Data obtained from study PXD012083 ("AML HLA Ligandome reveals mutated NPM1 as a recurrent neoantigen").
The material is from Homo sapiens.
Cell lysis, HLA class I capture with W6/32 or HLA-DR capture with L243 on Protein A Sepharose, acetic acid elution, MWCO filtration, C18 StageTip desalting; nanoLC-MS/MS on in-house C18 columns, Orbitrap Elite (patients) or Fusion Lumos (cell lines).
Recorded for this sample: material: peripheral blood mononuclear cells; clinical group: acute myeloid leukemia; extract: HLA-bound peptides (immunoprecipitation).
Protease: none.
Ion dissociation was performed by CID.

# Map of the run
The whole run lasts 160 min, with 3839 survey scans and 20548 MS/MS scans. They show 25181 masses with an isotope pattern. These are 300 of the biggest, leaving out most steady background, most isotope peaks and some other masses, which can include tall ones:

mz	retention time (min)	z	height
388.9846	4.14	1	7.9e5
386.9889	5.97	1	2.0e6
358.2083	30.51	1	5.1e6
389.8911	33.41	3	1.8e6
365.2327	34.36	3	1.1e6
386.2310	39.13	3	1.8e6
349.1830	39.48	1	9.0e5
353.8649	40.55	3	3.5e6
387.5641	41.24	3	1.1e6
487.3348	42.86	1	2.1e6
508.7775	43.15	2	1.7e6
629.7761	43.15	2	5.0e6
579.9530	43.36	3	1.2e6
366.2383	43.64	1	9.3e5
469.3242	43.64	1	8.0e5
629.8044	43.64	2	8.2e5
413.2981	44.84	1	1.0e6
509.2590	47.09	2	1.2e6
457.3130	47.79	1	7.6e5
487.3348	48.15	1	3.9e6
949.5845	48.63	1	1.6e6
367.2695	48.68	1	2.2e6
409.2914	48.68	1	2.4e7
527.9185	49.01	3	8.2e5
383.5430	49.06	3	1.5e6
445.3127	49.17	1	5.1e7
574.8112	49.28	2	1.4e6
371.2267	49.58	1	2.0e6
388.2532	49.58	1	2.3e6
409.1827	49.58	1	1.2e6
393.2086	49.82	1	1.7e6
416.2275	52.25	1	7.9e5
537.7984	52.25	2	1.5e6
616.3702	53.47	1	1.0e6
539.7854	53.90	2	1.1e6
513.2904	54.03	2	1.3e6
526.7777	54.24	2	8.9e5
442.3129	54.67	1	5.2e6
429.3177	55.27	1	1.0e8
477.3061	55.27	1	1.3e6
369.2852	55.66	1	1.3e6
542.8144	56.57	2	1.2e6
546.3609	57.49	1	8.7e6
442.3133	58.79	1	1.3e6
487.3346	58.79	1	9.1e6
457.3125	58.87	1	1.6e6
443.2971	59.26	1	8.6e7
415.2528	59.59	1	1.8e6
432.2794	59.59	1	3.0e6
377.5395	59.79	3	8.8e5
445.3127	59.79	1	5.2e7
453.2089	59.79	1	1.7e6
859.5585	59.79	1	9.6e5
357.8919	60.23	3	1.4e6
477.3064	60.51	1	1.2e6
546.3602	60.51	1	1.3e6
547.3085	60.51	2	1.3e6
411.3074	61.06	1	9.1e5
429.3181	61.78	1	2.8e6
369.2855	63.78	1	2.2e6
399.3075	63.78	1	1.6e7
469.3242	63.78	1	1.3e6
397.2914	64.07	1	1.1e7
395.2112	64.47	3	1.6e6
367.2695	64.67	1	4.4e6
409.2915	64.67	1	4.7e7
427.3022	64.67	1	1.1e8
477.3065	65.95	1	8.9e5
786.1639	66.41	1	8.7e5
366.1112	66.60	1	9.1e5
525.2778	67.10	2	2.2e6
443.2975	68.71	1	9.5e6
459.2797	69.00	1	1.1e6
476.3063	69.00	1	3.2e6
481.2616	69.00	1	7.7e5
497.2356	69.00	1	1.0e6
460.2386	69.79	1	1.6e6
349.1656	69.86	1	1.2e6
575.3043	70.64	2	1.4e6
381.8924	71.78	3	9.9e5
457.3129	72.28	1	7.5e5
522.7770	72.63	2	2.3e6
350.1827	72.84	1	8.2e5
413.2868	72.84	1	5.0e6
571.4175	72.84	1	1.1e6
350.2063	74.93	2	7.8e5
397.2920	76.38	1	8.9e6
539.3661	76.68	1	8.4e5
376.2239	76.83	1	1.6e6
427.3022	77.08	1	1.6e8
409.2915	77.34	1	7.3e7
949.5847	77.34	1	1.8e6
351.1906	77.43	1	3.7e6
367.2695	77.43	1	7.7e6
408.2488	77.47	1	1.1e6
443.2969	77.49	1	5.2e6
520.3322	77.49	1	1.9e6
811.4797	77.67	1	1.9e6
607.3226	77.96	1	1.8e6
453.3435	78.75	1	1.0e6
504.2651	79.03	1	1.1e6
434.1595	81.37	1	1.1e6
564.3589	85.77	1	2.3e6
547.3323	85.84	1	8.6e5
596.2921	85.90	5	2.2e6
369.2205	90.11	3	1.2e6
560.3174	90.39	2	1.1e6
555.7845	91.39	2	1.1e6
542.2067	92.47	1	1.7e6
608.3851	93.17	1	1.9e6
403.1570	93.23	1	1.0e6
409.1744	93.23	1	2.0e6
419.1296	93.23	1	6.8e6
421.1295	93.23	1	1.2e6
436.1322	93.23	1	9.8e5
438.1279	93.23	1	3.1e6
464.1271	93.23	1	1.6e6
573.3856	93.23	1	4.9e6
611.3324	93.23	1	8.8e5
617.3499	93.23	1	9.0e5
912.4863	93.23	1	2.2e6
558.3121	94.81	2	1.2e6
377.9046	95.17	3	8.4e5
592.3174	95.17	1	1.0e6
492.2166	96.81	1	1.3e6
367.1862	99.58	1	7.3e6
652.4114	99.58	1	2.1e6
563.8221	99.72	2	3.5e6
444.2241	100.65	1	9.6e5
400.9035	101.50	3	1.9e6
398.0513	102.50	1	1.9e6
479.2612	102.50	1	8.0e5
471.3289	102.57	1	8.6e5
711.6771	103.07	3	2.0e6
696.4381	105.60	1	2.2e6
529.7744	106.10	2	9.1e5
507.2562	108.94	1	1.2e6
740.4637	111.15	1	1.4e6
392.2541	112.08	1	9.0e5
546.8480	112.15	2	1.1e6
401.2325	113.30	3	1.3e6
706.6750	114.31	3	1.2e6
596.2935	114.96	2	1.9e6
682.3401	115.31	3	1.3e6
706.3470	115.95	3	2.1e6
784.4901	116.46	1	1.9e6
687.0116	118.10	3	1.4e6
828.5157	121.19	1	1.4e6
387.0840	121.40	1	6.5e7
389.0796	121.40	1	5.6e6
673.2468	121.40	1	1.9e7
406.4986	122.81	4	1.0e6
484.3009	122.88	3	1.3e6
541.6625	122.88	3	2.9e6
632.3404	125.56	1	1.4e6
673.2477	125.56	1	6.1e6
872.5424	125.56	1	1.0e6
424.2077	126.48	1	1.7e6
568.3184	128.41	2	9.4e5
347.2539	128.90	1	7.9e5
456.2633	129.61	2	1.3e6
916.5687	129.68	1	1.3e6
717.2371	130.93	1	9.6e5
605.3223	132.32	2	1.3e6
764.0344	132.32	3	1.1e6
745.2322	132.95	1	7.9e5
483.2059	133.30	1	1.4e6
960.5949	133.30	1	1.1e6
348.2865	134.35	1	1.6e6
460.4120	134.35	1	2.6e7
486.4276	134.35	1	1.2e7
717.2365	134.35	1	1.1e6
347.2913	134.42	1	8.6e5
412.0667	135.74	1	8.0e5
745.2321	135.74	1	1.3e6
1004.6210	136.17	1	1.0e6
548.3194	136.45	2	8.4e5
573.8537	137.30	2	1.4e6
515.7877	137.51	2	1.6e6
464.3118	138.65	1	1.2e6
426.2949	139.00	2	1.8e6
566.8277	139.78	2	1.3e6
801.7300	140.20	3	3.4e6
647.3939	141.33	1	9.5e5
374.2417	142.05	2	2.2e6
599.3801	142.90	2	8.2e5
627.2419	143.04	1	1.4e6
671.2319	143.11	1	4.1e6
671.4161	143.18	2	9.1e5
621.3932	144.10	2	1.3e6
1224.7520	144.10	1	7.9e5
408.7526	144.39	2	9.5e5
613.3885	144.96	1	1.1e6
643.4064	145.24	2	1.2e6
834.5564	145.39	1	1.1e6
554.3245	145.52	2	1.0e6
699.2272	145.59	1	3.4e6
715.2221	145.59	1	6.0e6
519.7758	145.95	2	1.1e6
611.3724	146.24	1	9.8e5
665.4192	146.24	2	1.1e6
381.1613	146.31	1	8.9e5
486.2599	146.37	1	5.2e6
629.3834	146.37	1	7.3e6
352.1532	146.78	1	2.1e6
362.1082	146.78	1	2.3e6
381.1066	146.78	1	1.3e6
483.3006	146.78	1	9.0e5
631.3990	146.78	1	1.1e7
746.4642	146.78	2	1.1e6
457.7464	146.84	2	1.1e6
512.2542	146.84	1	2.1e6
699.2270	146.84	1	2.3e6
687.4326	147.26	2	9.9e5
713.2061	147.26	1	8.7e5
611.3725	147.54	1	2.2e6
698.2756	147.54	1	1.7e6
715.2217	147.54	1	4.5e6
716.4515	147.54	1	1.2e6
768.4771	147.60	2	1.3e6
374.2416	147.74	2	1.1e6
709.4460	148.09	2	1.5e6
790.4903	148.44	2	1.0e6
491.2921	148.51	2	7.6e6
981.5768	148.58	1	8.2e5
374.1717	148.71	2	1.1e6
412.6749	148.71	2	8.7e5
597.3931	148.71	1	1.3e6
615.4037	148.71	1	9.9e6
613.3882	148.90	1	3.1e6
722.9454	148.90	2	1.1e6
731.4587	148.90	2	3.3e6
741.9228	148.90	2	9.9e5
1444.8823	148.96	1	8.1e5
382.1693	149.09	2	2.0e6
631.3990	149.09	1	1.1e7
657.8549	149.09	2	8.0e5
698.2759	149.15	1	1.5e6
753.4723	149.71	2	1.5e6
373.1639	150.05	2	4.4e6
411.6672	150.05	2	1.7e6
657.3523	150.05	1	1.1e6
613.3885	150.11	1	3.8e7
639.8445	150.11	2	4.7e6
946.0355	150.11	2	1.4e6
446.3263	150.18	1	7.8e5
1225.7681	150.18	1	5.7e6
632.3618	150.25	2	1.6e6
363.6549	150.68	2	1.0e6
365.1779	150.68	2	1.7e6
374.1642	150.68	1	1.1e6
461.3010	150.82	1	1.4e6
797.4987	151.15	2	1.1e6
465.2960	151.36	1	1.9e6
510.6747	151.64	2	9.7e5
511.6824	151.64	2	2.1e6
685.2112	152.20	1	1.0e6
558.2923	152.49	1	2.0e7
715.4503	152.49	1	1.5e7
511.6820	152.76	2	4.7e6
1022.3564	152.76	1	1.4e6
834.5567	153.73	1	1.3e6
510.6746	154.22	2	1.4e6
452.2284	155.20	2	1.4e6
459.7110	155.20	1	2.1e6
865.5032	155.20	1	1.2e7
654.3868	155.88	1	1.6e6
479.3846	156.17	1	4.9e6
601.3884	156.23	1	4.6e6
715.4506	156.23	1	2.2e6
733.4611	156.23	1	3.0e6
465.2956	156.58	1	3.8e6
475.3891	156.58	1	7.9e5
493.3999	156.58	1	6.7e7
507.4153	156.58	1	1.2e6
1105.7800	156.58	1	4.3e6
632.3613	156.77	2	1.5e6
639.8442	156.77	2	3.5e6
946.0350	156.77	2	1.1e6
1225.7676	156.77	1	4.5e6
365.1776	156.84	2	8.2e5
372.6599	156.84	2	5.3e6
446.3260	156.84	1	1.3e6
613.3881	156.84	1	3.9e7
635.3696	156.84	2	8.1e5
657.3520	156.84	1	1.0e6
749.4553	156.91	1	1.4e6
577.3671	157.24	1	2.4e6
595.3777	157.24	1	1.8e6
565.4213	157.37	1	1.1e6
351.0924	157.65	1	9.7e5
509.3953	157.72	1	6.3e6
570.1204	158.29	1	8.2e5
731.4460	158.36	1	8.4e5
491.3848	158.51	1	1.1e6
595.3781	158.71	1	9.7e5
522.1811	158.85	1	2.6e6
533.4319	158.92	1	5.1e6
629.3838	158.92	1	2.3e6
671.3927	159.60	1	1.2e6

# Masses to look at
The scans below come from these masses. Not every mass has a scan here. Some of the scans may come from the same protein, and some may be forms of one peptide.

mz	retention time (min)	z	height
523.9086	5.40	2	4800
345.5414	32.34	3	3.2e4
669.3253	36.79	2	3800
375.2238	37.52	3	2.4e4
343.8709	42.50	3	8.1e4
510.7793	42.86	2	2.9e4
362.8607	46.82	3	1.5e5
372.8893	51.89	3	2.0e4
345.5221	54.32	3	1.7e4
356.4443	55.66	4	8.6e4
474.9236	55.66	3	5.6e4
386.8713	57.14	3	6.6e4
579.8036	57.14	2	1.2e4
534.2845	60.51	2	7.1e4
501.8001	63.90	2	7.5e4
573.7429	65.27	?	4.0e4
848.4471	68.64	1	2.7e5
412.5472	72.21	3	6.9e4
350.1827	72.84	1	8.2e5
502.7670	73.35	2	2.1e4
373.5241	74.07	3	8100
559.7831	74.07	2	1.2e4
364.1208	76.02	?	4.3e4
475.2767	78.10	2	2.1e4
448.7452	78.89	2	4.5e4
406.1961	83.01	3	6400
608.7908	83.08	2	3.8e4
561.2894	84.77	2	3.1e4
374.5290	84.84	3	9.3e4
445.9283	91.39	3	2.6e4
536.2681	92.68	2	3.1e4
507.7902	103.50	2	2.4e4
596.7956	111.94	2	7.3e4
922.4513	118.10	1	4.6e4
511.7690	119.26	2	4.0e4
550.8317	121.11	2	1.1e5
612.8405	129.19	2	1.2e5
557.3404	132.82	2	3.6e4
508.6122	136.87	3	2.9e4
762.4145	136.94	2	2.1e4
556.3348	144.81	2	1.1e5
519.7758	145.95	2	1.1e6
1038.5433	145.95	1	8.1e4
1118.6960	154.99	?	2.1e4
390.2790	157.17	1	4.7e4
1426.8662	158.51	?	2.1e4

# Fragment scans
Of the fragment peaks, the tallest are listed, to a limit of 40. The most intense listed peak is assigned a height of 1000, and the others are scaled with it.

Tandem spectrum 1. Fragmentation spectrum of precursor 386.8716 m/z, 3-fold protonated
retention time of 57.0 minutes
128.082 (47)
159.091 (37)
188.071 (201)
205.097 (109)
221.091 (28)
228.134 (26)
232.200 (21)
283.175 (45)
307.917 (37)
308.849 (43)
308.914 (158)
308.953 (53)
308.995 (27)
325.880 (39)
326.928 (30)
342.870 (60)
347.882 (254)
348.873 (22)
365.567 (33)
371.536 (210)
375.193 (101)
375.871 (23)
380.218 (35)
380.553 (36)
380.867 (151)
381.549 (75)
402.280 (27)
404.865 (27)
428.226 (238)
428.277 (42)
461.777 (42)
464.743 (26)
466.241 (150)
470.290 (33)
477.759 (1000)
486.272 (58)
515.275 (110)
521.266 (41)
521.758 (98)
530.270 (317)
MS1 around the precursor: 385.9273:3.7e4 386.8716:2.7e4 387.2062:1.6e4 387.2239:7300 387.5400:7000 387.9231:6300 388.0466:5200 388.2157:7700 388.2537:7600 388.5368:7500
Peaks accounted for: 205.097 (y1), 466.241 (y7(2+)), 530.270 (y8(2+)), 228.134 (b2), 428.226 (b7(2+)), 477.759 (b8(2+)), 521.266 (y8-18(2+)), 521.758 (y8-17(2+)), 380.867 (parent-18(3+)), 159.091 (imm W)
First choice: VQREARDVW
Estimated probability: 0.99
Next best: n/a

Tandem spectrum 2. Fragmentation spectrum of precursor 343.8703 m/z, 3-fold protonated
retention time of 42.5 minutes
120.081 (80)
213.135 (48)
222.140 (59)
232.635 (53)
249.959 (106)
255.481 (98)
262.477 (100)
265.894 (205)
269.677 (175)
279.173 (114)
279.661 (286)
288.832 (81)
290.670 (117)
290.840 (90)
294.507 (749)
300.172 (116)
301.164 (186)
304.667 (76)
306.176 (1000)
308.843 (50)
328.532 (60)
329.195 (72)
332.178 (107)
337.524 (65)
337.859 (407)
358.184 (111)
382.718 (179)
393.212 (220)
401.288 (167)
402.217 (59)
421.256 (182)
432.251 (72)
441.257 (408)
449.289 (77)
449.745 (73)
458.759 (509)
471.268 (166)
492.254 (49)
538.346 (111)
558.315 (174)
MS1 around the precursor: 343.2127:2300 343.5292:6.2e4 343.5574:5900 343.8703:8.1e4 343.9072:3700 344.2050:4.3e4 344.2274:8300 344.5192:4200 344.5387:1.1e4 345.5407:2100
Peaks accounted for: 401.288 (y3), 538.346 (y4), 269.677 (y4(2+)), 492.254 (b4), 393.212 (b6(2+))
First choice: YRATHRLL
Estimated probability: 0.90
Next best: n/a
Probably co-isolated: NRSIHRVF, charge 3, m/z 343.53; its peaks: 358.184 (b3), 421.256 (y3), 471.268 (b4), 558.315 (y4)

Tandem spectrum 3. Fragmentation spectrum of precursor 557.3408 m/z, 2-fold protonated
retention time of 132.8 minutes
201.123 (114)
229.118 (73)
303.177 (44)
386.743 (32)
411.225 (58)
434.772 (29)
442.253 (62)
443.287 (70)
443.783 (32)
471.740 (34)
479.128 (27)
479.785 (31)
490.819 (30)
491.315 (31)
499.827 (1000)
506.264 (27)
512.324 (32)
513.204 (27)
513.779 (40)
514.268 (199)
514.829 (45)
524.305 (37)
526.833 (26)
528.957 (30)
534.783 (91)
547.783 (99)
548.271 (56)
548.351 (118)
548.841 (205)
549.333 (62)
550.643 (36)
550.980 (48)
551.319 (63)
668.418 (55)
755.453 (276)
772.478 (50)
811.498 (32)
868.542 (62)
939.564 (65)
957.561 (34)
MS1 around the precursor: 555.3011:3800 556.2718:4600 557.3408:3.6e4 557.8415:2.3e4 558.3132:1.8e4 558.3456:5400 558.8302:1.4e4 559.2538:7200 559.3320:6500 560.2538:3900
Peaks accounted for: 303.177 (y2), 772.478 (y6), 386.743 (y6(2+)), 443.287 (y7(2+)), 499.827 (y8(2+)), 229.118 (b2), 811.498 (b7), 939.564 (b8), 442.253 (y3-17), 668.418 (y5-17), 755.453 (y6-17), 868.542 (y7-17), 434.772 (y7-17(2+)), 490.819 (y8-18(2+)), 491.315 (y8-17(2+)), 411.225 (b4-18), 524.305 (b5-18), 201.123 (a2)
First choice: DLISLIRQR
Estimated probability: 0.99
Next best: n/a

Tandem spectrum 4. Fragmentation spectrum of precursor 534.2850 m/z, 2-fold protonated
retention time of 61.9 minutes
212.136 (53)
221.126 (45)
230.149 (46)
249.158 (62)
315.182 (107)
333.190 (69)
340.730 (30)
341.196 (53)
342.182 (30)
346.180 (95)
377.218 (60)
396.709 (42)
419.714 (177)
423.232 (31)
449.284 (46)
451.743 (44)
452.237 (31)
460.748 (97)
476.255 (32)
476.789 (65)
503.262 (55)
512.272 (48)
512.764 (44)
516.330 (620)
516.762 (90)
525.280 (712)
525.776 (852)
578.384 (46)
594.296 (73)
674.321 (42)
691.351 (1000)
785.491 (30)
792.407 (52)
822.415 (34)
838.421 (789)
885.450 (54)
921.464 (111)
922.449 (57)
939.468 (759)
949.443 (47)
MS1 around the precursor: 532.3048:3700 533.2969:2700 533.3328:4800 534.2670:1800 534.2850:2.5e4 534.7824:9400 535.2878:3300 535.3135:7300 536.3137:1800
Peaks accounted for: none
First choice: no confident match

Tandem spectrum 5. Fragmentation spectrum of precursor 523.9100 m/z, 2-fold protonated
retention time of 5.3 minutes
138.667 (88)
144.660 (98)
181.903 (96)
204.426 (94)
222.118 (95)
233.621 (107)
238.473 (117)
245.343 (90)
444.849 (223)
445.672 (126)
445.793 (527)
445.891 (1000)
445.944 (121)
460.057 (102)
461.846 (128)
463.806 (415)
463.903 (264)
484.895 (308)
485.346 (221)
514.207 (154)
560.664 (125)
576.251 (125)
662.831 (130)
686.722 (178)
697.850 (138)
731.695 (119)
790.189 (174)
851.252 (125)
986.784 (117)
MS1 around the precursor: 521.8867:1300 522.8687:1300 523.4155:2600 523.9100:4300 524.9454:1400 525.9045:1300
Peaks accounted for: none
First choice: no peptide assigned

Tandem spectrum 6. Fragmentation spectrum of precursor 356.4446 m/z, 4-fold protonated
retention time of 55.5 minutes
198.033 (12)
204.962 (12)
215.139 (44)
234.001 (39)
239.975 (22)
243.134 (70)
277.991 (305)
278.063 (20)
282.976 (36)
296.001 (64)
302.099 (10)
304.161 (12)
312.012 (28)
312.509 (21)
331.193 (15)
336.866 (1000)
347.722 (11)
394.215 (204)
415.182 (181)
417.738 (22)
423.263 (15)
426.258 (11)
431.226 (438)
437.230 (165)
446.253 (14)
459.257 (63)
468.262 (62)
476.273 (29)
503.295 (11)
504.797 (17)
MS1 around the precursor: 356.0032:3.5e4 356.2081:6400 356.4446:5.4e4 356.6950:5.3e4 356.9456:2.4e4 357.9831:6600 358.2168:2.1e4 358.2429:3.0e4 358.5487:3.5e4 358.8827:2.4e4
Peaks accounted for: 304.161 (y2), 503.295 (y4), 423.263 (y7(2+)), 504.797 (y8(2+)), 336.866 (y8(3+)), 394.215 (y10(3+)), 437.230 (y11(3+)), 243.134 (b2), 415.182 (b4), 215.139 (a2), 302.099 (internal-EGD)
First choice: IEGDYKTIAKER
Estimated probability: 0.99
Next best: n/a

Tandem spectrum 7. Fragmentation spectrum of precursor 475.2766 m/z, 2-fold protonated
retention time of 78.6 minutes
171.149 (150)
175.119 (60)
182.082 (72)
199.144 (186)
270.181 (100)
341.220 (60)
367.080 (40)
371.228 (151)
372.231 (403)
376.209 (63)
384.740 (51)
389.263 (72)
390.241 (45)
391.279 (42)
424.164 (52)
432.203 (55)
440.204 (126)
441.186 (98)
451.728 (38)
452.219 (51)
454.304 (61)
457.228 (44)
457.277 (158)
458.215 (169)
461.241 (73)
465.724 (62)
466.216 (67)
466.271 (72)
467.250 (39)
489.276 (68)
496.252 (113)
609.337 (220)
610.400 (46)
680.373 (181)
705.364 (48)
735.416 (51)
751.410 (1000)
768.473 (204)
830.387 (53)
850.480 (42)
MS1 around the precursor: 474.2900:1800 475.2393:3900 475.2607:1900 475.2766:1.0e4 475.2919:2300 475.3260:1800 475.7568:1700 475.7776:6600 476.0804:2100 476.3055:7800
Peaks accounted for: 182.082 (y1), 496.252 (y4), 609.337 (y5), 680.373 (y6), 751.410 (y7), 376.209 (y7(2+)), 850.480 (y8), 199.144 (b2), 270.181 (b3), 341.220 (b4), 454.304 (b5), 610.400 (b6), 768.473 (b8), 384.740 (b8(2+)), 171.149 (a2), 466.271 (parent-18(2+))
First choice: VVAALRASY
Estimated probability: 0.99
Next best: n/a

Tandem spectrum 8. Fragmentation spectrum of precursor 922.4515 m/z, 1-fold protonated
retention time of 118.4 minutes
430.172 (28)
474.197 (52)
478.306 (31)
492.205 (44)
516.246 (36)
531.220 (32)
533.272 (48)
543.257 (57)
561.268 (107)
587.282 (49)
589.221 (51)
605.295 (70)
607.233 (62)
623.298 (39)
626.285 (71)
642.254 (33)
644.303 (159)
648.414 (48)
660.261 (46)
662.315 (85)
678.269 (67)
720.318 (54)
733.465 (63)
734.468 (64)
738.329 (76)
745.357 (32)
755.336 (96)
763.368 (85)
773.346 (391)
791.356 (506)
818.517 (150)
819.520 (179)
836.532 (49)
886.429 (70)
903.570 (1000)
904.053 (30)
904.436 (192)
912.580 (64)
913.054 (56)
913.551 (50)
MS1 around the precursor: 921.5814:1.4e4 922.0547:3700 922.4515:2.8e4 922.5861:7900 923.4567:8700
Peaks accounted for: 623.298 (y6), 738.329 (y7), 561.268 (b6), 662.315 (b7), 791.356 (b8), 605.295 (y6-18), 720.318 (y7-18), 543.257 (b6-18), 644.303 (b7-18), 773.346 (b8-18), 533.272 (a6), 904.436 (parent-18)
First choice: IADGGFTEL
Estimated probability: 0.95
Next best: n/a

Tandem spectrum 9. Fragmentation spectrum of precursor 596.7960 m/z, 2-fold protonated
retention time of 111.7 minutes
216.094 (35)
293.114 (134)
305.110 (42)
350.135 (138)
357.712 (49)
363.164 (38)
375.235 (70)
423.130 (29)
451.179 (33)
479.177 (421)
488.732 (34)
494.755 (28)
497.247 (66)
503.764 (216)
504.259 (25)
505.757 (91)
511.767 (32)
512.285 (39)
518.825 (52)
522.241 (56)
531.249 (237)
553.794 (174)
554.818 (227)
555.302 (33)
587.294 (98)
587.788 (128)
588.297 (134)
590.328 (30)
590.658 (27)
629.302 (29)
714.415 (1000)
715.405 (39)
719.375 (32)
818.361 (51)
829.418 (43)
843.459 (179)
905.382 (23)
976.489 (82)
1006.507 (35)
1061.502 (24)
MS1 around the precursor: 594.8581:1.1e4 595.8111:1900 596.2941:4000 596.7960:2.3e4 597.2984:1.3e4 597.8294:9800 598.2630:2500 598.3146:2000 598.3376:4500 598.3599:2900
Peaks accounted for: 375.235 (y3), 714.415 (y6), 357.712 (y6(2+)), 843.459 (y7), 503.764 (y8(2+)), 350.135 (b3), 479.177 (b4), 818.361 (b7), 905.382 (b8), 531.249 (b9(2+)), 494.755 (y8-18(2+)), 522.241 (b9-18(2+)), 451.179 (a4), 587.788 (parent-18(2+)), 293.114 (internal-YE)
First choice: DAYEPEISRL
Estimated probability: 0.99
Next best: n/a
Probably co-isolated: SQFSIRYQY, charge 2, m/z 596.29; its peaks: 363.164 (b3), 629.302 (y4), 829.418 (y6), 976.489 (y7)

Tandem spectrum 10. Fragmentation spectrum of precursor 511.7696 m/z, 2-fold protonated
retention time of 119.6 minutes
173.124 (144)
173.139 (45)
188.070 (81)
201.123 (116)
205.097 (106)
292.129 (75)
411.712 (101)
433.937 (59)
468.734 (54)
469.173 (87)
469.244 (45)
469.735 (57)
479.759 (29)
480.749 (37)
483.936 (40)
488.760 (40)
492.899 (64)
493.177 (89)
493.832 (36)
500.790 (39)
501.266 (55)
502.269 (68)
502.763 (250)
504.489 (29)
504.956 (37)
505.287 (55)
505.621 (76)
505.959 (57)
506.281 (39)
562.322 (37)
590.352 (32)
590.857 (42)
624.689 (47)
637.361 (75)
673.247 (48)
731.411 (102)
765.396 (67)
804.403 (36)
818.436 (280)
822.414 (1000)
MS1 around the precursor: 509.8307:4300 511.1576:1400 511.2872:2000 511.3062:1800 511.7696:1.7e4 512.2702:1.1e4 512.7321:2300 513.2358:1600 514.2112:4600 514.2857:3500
Peaks accounted for: 205.097 (y1), 292.129 (y2), 765.396 (y6), 822.414 (y7), 411.712 (y7(2+)), 201.123 (b2), 731.411 (b7), 818.436 (b8), 804.403 (y7-18), 502.763 (parent-18(2+))
First choice: TVGPKTFSW
Estimated probability: 0.99
Next best: n/a

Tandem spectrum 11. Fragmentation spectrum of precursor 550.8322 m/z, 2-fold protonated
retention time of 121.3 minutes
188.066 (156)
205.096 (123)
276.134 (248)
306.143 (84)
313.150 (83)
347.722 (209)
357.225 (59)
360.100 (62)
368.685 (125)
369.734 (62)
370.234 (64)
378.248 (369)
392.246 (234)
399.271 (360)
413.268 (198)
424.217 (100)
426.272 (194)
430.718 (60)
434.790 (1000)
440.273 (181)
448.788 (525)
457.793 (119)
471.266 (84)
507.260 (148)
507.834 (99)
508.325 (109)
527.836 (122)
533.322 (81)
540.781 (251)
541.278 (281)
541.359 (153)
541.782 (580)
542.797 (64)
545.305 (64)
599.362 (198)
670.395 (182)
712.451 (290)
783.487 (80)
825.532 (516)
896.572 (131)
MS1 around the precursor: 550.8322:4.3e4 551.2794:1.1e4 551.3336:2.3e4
Peaks accounted for: 205.096 (y1), 276.134 (y2), 357.225 (b3), 471.266 (b4), 599.362 (b5), 712.451 (b6), 825.532 (b7), 413.268 (b7(2+)), 896.572 (b8), 448.788 (b8(2+)), 347.722 (b6-18(2+)), 440.273 (b8-17(2+))
First choice: RLSNKLLAW
Estimated probability: 0.99
Next best: n/a

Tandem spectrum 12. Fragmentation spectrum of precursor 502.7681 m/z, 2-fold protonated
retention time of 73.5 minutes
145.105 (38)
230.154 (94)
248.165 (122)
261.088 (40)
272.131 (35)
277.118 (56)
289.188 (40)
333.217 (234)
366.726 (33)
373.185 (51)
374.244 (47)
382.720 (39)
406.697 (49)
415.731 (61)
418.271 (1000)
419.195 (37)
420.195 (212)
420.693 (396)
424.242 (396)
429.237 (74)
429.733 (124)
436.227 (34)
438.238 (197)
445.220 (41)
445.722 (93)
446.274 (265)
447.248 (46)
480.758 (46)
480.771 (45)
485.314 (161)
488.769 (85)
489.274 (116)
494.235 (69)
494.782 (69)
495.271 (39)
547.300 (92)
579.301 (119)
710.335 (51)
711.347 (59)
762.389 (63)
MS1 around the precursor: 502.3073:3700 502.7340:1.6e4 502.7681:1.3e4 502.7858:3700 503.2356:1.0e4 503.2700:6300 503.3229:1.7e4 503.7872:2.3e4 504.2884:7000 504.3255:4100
Peaks accounted for: none
First choice: no confident match

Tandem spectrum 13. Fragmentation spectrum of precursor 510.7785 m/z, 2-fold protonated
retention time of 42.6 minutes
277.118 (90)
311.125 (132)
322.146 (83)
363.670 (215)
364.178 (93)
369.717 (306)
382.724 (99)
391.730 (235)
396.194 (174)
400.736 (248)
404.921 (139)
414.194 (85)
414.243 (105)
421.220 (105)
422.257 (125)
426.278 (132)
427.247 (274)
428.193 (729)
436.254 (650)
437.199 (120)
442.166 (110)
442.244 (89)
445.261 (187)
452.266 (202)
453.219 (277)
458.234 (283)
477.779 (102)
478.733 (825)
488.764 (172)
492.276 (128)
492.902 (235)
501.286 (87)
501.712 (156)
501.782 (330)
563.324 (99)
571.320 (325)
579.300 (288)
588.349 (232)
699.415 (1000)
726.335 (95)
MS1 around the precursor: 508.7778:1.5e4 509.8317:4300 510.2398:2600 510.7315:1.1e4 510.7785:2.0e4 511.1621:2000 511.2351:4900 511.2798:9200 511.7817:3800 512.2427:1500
Peaks accounted for: 322.146 (y3), 563.324 (y5), 458.234 (b4), 571.320 (b5), 699.415 (b6), 400.736 (b7(2+)), 436.254 (b8(2+)), 391.730 (b7-18(2+)), 427.247 (b8-18(2+)), 501.782 (parent-18(2+))
First choice: TRAELKTAM
Estimated probability: 0.99
Next best: n/a
Probably co-isolated: DRVAHM(+15.99)EF, charge 2, m/z 510.73; its peaks: 442.166 (y3), 442.244 (b4), 579.300 (b5), 726.335 (b6)

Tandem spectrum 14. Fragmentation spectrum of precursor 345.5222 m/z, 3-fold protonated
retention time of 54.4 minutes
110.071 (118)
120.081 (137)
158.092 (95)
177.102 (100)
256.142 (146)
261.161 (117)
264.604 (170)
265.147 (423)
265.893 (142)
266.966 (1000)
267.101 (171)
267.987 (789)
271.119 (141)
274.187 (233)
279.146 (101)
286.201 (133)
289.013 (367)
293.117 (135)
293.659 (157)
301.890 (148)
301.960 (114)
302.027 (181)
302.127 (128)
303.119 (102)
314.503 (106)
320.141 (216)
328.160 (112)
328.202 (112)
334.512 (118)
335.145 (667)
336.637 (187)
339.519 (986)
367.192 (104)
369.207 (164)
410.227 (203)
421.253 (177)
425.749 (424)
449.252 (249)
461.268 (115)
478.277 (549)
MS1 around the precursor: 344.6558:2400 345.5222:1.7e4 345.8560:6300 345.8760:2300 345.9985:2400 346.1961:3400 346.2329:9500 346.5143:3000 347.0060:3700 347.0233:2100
Peaks accounted for: 274.187 (y2), 421.253 (y3), 478.277 (y4), 449.252 (y8(2+)), 177.102 (b3(2+)), 279.146 (b5(2+)), 158.092 (y1-17), 339.519 (parent-18(3+)), 110.071 (imm H), 120.081 (imm F)
First choice: HSKGFGFVR
Estimated probability: 0.99
Next best: n/a

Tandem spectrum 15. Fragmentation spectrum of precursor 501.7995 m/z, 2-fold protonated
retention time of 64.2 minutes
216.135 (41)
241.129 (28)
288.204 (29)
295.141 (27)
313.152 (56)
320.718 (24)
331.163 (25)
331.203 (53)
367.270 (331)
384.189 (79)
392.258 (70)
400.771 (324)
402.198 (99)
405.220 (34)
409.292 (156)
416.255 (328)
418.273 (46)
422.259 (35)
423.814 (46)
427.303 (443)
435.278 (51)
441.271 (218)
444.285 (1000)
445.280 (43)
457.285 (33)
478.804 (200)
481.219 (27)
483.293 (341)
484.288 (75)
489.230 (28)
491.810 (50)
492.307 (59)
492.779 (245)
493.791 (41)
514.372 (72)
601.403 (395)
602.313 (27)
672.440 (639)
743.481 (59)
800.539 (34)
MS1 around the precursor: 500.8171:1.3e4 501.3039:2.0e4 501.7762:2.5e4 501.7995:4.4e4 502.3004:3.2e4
Peaks accounted for: 288.204 (y2), 514.372 (y4), 601.403 (y5), 672.440 (y6), 800.539 (y7), 400.771 (y7(2+)), 444.285 (y8(2+)), 331.163 (b3), 402.198 (b4), 489.230 (b5), 602.313 (b6), 392.258 (y7-17(2+)), 435.278 (y8-18(2+)), 313.152 (b3-18), 384.189 (b4-18), 216.135 (internal-SK)
First choice: DSKASLILR
Estimated probability: 0.99
Next best: n/a

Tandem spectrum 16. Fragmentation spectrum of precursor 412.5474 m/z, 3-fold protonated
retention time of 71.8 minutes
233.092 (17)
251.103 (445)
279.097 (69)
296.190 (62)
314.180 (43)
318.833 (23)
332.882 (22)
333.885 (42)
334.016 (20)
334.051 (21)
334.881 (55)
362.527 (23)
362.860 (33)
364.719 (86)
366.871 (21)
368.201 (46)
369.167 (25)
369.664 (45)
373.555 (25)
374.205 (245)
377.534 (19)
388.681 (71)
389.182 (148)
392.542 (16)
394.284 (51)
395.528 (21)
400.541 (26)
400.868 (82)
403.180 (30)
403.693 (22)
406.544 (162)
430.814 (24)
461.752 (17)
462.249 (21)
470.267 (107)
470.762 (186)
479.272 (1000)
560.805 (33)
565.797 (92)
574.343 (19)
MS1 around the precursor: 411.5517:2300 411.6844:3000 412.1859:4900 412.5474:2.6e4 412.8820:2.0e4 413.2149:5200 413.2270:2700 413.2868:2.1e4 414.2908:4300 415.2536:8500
Peaks accounted for: 296.190 (y4(2+)), 364.719 (y5(2+)), 479.272 (y7(2+)), 560.805 (y8(2+)), 374.205 (y8(3+)), 279.097 (b2), 574.343 (y4-17), 470.267 (y7-18(2+)), 470.762 (y7-17(2+)), 251.103 (a2), 406.544 (parent-18(3+))
First choice: DYQTHFRLR
Estimated probability: 0.99
Next best: n/a

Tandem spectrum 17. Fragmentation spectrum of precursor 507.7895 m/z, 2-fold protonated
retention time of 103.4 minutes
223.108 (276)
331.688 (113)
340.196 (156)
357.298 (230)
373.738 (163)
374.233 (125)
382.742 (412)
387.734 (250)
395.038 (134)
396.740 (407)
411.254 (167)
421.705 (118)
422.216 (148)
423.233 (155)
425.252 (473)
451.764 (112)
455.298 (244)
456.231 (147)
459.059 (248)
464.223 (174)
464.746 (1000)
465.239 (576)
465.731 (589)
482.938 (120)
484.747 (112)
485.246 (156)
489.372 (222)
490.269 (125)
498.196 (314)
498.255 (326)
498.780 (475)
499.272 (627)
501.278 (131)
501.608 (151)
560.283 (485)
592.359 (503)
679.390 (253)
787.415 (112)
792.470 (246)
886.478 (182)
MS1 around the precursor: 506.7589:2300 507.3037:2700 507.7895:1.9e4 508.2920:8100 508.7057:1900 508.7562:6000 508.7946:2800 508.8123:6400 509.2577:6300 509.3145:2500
Peaks accounted for: 223.108 (y2), 560.283 (y5), 787.415 (y7), 886.478 (y8), 455.298 (b4), 592.359 (b5), 679.390 (b6), 340.196 (b6(2+)), 792.470 (b7), 396.740 (b7(2+)), 425.252 (b8(2+)), 331.688 (b6-17(2+)), 387.734 (b7-18(2+)), 498.780 (parent-18(2+)), 499.272 (parent-17(2+))
First choice: KVNIHSIGF
Estimated probability: 0.99
Next best: n/a

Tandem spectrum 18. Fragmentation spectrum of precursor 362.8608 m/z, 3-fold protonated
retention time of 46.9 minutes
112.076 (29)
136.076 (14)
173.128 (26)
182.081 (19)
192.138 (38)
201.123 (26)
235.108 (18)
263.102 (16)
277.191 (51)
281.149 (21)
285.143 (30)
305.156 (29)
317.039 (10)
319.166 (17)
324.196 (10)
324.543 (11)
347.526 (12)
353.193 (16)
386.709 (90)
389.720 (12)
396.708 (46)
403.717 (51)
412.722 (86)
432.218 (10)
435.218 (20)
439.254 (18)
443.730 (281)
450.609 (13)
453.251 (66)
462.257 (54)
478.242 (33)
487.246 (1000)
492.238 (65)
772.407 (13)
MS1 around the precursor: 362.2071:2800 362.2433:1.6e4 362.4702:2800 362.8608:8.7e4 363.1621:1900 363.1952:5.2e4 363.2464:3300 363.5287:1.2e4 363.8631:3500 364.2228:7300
Peaks accounted for: 182.081 (y1), 281.149 (y2), 772.407 (y6), 386.709 (y6(2+)), 443.730 (y7(2+)), 487.246 (y8(2+)), 201.123 (b2), 403.717 (b7(2+)), 453.251 (b8(2+)), 435.218 (y7-17(2+)), 478.242 (y8-18(2+)), 173.128 (a2), 136.076 (imm Y)
First choice: ISNPTRHVY
Estimated probability: 0.99
Next best: n/a

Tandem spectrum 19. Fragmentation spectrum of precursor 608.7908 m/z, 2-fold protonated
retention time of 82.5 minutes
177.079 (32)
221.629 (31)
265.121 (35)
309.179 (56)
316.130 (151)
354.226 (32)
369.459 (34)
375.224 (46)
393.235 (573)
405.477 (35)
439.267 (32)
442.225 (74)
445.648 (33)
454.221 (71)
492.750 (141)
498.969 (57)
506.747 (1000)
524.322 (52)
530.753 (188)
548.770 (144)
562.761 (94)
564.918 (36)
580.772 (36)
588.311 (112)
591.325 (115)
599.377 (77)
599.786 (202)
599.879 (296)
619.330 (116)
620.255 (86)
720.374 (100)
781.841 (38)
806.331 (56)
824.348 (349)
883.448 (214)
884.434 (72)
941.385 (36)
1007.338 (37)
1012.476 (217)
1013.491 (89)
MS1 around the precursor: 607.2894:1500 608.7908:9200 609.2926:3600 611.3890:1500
Peaks accounted for: 824.348 (y6), 393.235 (b3), 619.330 (b5), 720.374 (b6), 883.448 (b7), 442.225 (b7(2+)), 1012.476 (b8), 506.747 (b8(2+)), 316.130 (y2-18), 806.331 (y6-18), 375.224 (b3-18), 599.786 (parent-18(2+)), 620.255 (internal-PETYE)
First choice: RVHPETYEW
Estimated probability: 0.99
Next best: n/a

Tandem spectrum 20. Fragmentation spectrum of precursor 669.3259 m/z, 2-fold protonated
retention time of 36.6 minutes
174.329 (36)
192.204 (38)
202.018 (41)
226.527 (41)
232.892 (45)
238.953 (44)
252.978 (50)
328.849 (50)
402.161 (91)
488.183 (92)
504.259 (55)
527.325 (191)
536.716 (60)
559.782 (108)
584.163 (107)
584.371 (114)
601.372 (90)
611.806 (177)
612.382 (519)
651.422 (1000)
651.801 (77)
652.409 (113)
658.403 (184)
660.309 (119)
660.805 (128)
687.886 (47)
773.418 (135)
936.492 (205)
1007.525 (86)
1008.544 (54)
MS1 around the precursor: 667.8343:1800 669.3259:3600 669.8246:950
Peaks accounted for: 658.403 (y5), 773.418 (y6), 936.492 (y7), 1007.525 (y8), 504.259 (y8(2+)), 402.161 (b4), 660.309 (parent-18(2+)), 660.805 (parent-17(2+))
First choice: NESAYDQKNIR
Estimated probability: 0.90
Next best: n/a

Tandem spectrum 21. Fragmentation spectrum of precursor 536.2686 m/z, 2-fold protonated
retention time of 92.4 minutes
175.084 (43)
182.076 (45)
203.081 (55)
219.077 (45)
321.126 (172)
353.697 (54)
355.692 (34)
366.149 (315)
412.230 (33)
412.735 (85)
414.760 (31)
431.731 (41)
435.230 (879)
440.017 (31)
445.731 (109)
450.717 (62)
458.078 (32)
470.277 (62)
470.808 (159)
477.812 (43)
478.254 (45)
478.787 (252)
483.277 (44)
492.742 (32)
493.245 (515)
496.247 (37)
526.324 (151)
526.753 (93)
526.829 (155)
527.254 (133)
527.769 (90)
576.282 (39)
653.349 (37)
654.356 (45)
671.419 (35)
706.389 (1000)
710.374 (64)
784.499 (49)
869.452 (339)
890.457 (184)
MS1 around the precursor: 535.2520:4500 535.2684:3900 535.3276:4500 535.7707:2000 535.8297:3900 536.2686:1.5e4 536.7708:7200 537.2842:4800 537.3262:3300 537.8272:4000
Peaks accounted for: 496.247 (y4), 706.389 (y6), 353.697 (y6(2+)), 869.452 (y7), 435.230 (y7(2+)), 366.149 (b3), 576.282 (b5), 890.457 (b8), 445.731 (b8(2+))
First choice: AMYPIRSAY
Estimated probability: 0.99
Next best: n/a

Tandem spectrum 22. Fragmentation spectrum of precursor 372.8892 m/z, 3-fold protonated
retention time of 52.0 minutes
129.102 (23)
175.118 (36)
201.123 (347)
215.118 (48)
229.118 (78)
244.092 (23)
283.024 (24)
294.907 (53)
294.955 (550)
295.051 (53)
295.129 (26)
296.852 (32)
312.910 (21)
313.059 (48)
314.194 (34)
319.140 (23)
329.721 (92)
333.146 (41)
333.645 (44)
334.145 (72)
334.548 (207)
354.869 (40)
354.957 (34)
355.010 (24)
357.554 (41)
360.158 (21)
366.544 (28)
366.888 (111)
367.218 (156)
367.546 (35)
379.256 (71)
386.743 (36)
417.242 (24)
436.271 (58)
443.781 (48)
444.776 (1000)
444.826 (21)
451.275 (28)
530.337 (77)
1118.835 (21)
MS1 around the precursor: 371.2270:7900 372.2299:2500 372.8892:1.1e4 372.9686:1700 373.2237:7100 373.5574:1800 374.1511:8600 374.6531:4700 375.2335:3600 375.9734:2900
Peaks accounted for: 175.118 (y1), 530.337 (y4), 329.721 (y5(2+)), 379.256 (y6(2+)), 444.776 (y7(2+)), 296.852 (y7(3+)), 334.548 (y8(3+)), 229.118 (b2), 360.158 (b3), 201.123 (a2), 366.888 (parent-18(3+)), 367.218 (parent-17(3+))
First choice: DLMVKNIKR
Estimated probability: 0.99
Next best: n/a

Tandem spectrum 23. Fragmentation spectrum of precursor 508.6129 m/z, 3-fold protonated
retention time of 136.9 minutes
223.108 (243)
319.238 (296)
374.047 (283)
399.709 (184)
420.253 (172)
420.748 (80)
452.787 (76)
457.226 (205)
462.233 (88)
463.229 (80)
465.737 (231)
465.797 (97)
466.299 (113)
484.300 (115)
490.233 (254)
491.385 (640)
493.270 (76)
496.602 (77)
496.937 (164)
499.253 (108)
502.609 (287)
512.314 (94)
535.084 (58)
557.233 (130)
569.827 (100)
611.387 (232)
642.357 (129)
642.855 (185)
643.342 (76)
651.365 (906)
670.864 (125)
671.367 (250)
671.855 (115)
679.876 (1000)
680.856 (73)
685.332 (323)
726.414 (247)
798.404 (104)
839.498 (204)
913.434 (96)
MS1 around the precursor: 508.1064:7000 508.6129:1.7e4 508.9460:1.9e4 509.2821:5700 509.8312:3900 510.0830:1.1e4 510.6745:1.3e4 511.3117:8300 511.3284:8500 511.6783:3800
Peaks accounted for: 223.108 (y2), 557.233 (y5), 685.332 (y6), 798.404 (y7), 399.709 (y7(2+)), 913.434 (y8), 457.226 (y8(2+)), 512.314 (b4), 611.387 (b5), 726.414 (b6), 839.498 (b7), 420.253 (b7(2+)), 484.300 (b8(2+)), 569.827 (b10(2+)), 651.365 (b11(2+)), 679.876 (b12(2+)), 642.357 (b11-18(2+)), 642.855 (b11-17(2+)), 670.864 (b12-18(2+)), 671.367 (b12-17(2+)), 502.609 (parent-18(3+)), 463.229 (internal-KNGY)
First choice: RLLEVDLKNGYGF
Estimated probability: 0.99
Next best: n/a

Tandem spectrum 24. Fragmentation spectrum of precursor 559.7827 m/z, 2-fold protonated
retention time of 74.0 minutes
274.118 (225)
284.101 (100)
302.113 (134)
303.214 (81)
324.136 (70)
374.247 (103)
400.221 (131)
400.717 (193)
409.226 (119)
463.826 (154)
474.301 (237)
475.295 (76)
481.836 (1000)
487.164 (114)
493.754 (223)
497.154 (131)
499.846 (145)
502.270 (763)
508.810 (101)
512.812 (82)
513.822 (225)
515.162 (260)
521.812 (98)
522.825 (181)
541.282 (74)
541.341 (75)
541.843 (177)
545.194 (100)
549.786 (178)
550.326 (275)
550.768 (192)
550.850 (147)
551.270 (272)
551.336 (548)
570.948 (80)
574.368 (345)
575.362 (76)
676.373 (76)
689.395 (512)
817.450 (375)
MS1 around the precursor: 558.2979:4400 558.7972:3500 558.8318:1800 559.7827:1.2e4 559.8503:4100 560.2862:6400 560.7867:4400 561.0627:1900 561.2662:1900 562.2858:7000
Peaks accounted for: 303.214 (y2), 374.247 (y3), 574.368 (y5), 689.395 (y6), 817.450 (y7), 409.226 (y7(2+)), 502.270 (y8(2+)), 302.113 (b2), 545.194 (b4), 400.221 (y7-18(2+)), 400.717 (y7-17(2+)), 493.754 (y8-17(2+)), 284.101 (b2-18), 274.118 (a2), 550.768 (parent-18(2+)), 551.270 (parent-17(2+))
First choice: DWQDSLAKR
Estimated probability: 0.99
Next best: n/a

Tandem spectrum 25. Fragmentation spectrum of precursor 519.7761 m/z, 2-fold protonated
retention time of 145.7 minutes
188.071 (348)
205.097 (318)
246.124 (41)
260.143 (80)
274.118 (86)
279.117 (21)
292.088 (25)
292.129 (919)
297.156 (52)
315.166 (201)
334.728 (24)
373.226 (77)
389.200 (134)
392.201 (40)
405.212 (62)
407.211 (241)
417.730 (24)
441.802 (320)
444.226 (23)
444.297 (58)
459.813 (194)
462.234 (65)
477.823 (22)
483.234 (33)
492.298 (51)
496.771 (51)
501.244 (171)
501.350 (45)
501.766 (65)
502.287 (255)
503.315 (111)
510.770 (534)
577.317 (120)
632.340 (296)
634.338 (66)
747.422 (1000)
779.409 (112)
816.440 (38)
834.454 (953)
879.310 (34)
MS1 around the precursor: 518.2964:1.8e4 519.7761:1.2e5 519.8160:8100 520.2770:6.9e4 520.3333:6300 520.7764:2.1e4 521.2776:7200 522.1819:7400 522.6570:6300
Peaks accounted for: 205.097 (y1), 292.129 (y2), 405.212 (y3), 462.234 (y4), 632.340 (y6), 779.409 (y7), 260.143 (b2), 407.211 (b3), 577.317 (b5), 634.338 (b6), 747.422 (b7), 834.454 (b8), 417.730 (b8(2+)), 274.118 (y2-18), 444.226 (y4-18), 501.244 (y5-18), 389.200 (b3-18), 502.287 (b4-18), 816.440 (b8-18), 510.770 (parent-18(2+)), 279.117 (internal-MF), 315.166 (internal-GGLS), 392.201 (internal-MFI)
First choice: KMFIGGLSW
Estimated probability: 0.99
Next best: n/a

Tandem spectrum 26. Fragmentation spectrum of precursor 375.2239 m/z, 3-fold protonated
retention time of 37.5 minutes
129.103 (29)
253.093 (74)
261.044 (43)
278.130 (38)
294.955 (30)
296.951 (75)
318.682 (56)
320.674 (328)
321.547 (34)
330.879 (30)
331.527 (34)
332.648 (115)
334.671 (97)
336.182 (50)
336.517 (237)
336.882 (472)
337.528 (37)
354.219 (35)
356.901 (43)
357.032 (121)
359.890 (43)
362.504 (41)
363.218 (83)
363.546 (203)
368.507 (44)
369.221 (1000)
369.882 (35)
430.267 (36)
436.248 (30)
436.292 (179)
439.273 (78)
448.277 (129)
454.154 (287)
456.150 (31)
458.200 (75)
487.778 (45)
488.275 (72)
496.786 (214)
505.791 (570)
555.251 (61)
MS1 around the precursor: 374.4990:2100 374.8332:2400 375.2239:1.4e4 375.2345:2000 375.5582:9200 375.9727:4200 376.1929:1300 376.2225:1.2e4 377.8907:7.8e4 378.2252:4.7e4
Peaks accounted for: 436.292 (y7(2+)), 336.882 (y8(3+)), 253.093 (b2), 439.273 (b7(2+)), 496.786 (b8(2+)), 430.267 (b7-18(2+)), 487.778 (b8-18(2+)), 488.275 (b8-17(2+)), 369.221 (parent-18(3+))
First choice: DHLKRVKDL
Estimated probability: 0.85
Next best: n/a

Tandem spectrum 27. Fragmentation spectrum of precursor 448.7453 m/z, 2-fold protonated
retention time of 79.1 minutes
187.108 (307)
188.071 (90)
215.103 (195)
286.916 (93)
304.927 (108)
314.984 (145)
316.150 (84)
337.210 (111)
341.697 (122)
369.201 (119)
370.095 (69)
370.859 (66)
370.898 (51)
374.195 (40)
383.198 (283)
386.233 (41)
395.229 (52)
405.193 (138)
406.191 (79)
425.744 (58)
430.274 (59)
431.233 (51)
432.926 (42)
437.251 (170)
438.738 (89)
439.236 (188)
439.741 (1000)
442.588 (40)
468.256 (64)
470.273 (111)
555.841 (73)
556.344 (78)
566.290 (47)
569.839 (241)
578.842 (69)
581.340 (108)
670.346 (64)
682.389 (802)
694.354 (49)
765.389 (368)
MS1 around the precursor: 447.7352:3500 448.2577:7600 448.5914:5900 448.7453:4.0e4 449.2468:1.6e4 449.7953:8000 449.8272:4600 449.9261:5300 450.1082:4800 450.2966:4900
Peaks accounted for: 468.256 (y4), 581.340 (y5), 682.389 (y6), 341.697 (y6(2+)), 215.103 (b2), 316.150 (b3), 566.290 (b5), 694.354 (b6), 765.389 (b7), 383.198 (b7(2+)), 374.195 (b7-18(2+)), 187.108 (a2), 439.741 (parent-18(2+))
First choice: DVTLHQAL
Estimated probability: 0.99
Next best: n/a

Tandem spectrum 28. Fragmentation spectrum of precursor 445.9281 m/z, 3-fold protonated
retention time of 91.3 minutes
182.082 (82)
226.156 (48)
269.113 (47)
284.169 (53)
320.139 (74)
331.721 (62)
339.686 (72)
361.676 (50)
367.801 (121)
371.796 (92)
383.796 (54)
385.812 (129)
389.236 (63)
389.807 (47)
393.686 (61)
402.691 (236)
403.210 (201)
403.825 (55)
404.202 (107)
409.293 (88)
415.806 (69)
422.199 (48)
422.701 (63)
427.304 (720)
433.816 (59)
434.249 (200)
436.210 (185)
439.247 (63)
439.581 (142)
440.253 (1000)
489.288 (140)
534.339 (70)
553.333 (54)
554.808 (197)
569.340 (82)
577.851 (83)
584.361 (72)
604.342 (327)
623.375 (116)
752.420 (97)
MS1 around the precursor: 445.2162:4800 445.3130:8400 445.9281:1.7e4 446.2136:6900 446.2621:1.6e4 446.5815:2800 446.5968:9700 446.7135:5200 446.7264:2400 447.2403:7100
Peaks accounted for: 182.082 (y1), 269.113 (y2), 623.375 (y5), 752.420 (y6), 489.288 (y8(2+)), 554.808 (y9(2+)), 604.342 (y10(2+)), 584.361 (b5), 534.339 (b9(2+)), 577.851 (b10(2+)), 284.169 (b5-17(2+)), 569.340 (b10-17(2+)), 440.253 (parent-17(3+)), 226.156 (internal-PK)
First choice: KVMPKELKLSY
Estimated probability: 0.99
Next best: n/a

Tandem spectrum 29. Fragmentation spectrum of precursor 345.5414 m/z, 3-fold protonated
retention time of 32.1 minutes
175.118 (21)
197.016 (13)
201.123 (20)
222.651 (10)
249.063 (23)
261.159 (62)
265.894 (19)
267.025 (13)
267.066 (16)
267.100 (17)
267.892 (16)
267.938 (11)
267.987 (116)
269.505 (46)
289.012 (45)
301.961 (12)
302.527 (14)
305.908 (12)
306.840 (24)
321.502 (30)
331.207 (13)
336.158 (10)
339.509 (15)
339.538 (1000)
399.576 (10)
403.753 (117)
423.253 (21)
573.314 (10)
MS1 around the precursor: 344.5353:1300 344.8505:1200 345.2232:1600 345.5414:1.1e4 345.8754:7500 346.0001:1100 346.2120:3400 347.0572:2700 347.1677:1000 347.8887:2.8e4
Peaks accounted for: 175.118 (y1), 331.207 (y3), 222.651 (y4(2+)), 403.753 (y7(2+)), 269.505 (y7(3+)), 302.527 (y8(3+)), 573.314 (b5-18), 201.123 (a2), 339.538 (parent-18(3+))
First choice: EVPKHLVGR
Estimated probability: 0.95
Next best: n/a

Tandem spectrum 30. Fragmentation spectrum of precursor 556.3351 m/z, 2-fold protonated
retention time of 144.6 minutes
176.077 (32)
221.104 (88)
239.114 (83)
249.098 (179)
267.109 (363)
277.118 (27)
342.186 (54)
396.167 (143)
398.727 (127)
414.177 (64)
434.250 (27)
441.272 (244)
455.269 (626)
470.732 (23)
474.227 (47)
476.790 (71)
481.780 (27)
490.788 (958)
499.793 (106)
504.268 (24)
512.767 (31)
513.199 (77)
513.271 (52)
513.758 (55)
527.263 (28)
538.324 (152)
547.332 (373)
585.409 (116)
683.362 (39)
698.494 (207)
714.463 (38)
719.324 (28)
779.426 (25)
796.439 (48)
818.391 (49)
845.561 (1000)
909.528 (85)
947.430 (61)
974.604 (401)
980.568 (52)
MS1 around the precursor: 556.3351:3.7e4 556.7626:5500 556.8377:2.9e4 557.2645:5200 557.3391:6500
Peaks accounted for: 585.409 (y5), 698.494 (y6), 845.561 (y7), 974.604 (y8), 267.109 (b2), 414.177 (b3), 527.263 (b4), 683.362 (b5), 342.186 (b5(2+)), 398.727 (b6(2+)), 909.528 (b7), 455.269 (b7(2+)), 980.568 (b8), 490.788 (b8(2+)), 249.098 (b2-18), 396.167 (b3-18), 779.426 (b6-17), 481.780 (b8-18(2+)), 239.114 (a2), 547.332 (parent-18(2+)), 277.118 (internal-EF)
First choice: HEFLRLLAL
Estimated probability: 0.99
Next best: n/a

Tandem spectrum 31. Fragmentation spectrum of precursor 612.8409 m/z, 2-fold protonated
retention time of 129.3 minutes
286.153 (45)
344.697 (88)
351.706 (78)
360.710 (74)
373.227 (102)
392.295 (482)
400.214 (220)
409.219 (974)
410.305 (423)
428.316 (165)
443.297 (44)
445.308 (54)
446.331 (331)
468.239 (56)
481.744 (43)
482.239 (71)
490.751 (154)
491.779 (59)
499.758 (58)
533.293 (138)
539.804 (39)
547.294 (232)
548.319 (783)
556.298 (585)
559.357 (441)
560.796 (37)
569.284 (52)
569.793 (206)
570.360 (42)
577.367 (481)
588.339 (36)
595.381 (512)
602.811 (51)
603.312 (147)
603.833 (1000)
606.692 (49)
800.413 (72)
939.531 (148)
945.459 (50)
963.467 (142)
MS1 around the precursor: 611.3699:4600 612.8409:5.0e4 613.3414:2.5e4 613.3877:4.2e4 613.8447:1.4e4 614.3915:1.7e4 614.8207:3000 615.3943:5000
Peaks accounted for: 939.531 (y7), 548.319 (y8(2+)), 286.153 (b2), 351.706 (b5(2+)), 409.219 (b6(2+)), 490.751 (b7(2+)), 547.294 (b8(2+)), 539.804 (y8-17(2+)), 800.413 (b6-17), 400.214 (b6-18(2+)), 963.467 (b7-17), 481.744 (b7-18(2+)), 482.239 (b7-17(2+)), 603.833 (parent-18(2+))
First choice: ERFLRDYIL
Estimated probability: 0.99
Next best: n/a

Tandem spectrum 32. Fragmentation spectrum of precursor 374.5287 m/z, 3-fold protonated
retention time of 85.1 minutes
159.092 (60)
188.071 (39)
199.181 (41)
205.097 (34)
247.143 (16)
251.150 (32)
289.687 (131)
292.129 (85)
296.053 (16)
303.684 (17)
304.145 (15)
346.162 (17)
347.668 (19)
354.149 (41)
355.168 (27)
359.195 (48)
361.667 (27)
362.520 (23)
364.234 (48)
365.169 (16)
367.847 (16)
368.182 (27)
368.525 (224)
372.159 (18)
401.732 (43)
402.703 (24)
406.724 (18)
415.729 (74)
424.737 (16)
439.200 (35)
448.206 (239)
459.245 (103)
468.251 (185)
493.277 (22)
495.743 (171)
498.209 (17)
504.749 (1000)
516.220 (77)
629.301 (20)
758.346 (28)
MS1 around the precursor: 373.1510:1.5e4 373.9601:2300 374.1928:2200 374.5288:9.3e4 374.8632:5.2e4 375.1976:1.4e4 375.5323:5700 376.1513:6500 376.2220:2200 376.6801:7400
Peaks accounted for: 205.097 (y1), 292.129 (y2), 516.220 (y4), 629.301 (y5), 758.346 (y6), 448.206 (y7(2+)), 504.749 (y8(2+)), 364.234 (b3), 493.277 (b4), 247.143 (b4(2+)), 303.684 (b5(2+)), 415.729 (b7(2+)), 459.245 (b8(2+)), 498.209 (y4-18), 439.200 (y7-18(2+)), 495.743 (y8-18(2+)), 406.724 (b7-18(2+)), 199.181 (a2), 368.525 (parent-18(3+)), 251.150 (internal-IH), 159.092 (imm W)
First choice: IIHEISHSW
Estimated probability: 0.99
Next best: n/a

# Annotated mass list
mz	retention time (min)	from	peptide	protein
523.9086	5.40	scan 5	no label	-
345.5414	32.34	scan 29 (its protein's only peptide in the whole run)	EVPKHLVGR	AKAP1 (rests on one peptide)
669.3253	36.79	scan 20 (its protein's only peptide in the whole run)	NESAYDQKNIR	TFDP1 (rests on one peptide)
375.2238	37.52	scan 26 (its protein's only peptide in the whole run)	DHLKRVKDL	TRIM27 (rests on one peptide)
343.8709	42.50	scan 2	YRATHRLL	GNAS
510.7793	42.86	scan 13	TRAELKTAM	MSN
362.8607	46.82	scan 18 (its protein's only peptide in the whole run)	ISNPTRHVY	TLE4 (or a close relative) (rests on one peptide)
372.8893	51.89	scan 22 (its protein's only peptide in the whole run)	DLMVKNIKR	TTLL1 (rests on one peptide)
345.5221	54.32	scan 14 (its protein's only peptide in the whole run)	HSKGFGFVR	TARDBP (rests on one peptide)
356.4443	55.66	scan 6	IEGDYKTIAKER	SH3GLB1
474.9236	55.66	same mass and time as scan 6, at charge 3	IEGDYKTIAKER	SH3GLB1
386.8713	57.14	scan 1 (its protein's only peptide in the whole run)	VQREARDVW	VPS18 (rests on one peptide)
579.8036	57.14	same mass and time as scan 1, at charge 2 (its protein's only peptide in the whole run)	VQREARDVW	VPS18 (rests on one peptide)
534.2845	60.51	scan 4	no label	-
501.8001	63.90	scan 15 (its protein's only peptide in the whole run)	DSKASLILR	ITGA6 (rests on one peptide)
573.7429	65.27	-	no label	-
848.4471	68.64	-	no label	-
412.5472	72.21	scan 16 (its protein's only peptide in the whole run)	DYQTHFRLR	TMED7 (rests on one peptide)
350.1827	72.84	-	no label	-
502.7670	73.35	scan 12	no label	-
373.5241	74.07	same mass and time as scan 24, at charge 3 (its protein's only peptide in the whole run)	DWQDSLAKR	ARID1A (rests on one peptide)
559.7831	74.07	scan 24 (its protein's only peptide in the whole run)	DWQDSLAKR	ARID1A (rests on one peptide)
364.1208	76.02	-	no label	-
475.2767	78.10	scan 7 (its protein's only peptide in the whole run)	VVAALRASY	RAD23A (rests on one peptide)
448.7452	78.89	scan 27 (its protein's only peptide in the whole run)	DVTLHQAL	RANGRF (rests on one peptide)
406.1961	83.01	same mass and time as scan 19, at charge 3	RVHPETYEW	SUPT6H
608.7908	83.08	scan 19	RVHPETYEW	SUPT6H
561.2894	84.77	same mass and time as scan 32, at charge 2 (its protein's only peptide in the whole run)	IIHEISHSW	RNPEP (rests on one peptide)
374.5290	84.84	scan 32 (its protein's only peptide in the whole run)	IIHEISHSW	RNPEP (rests on one peptide)
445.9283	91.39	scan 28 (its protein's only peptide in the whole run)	KVMPKELKLSY	CARD8 (rests on one peptide)
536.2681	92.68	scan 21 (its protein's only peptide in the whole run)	AMYPIRSAY	FAM168A (rests on one peptide)
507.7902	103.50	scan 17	KVNIHSIGF	LGALS8
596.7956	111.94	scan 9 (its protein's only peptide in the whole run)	DAYEPEISRL	SPCS2 (rests on one peptide)
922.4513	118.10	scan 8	IADGGFTEL	CHD4 (or a close relative)
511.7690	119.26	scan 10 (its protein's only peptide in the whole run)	TVGPKTFSW	FAAP20 (rests on one peptide)
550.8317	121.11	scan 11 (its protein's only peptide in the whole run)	RLSNKLLAW	PTOV1 (rests on one peptide)
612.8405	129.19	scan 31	ERFLRDYIL	KRI1
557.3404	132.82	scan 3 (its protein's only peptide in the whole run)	DLISLIRQR	COIL (rests on one peptide)
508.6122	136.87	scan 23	RLLEVDLKNGYGF	SRSF6
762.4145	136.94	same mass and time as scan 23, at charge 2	RLLEVDLKNGYGF	SRSF6
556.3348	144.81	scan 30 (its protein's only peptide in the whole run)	HEFLRLLAL	ATP8B4 (rests on one peptide)
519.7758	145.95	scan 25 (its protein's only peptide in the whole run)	KMFIGGLSW	HNRNPDL (or a close relative) (rests on one peptide)
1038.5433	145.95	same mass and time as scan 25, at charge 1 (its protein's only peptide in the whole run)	KMFIGGLSW	HNRNPDL (or a close relative) (rests on one peptide)
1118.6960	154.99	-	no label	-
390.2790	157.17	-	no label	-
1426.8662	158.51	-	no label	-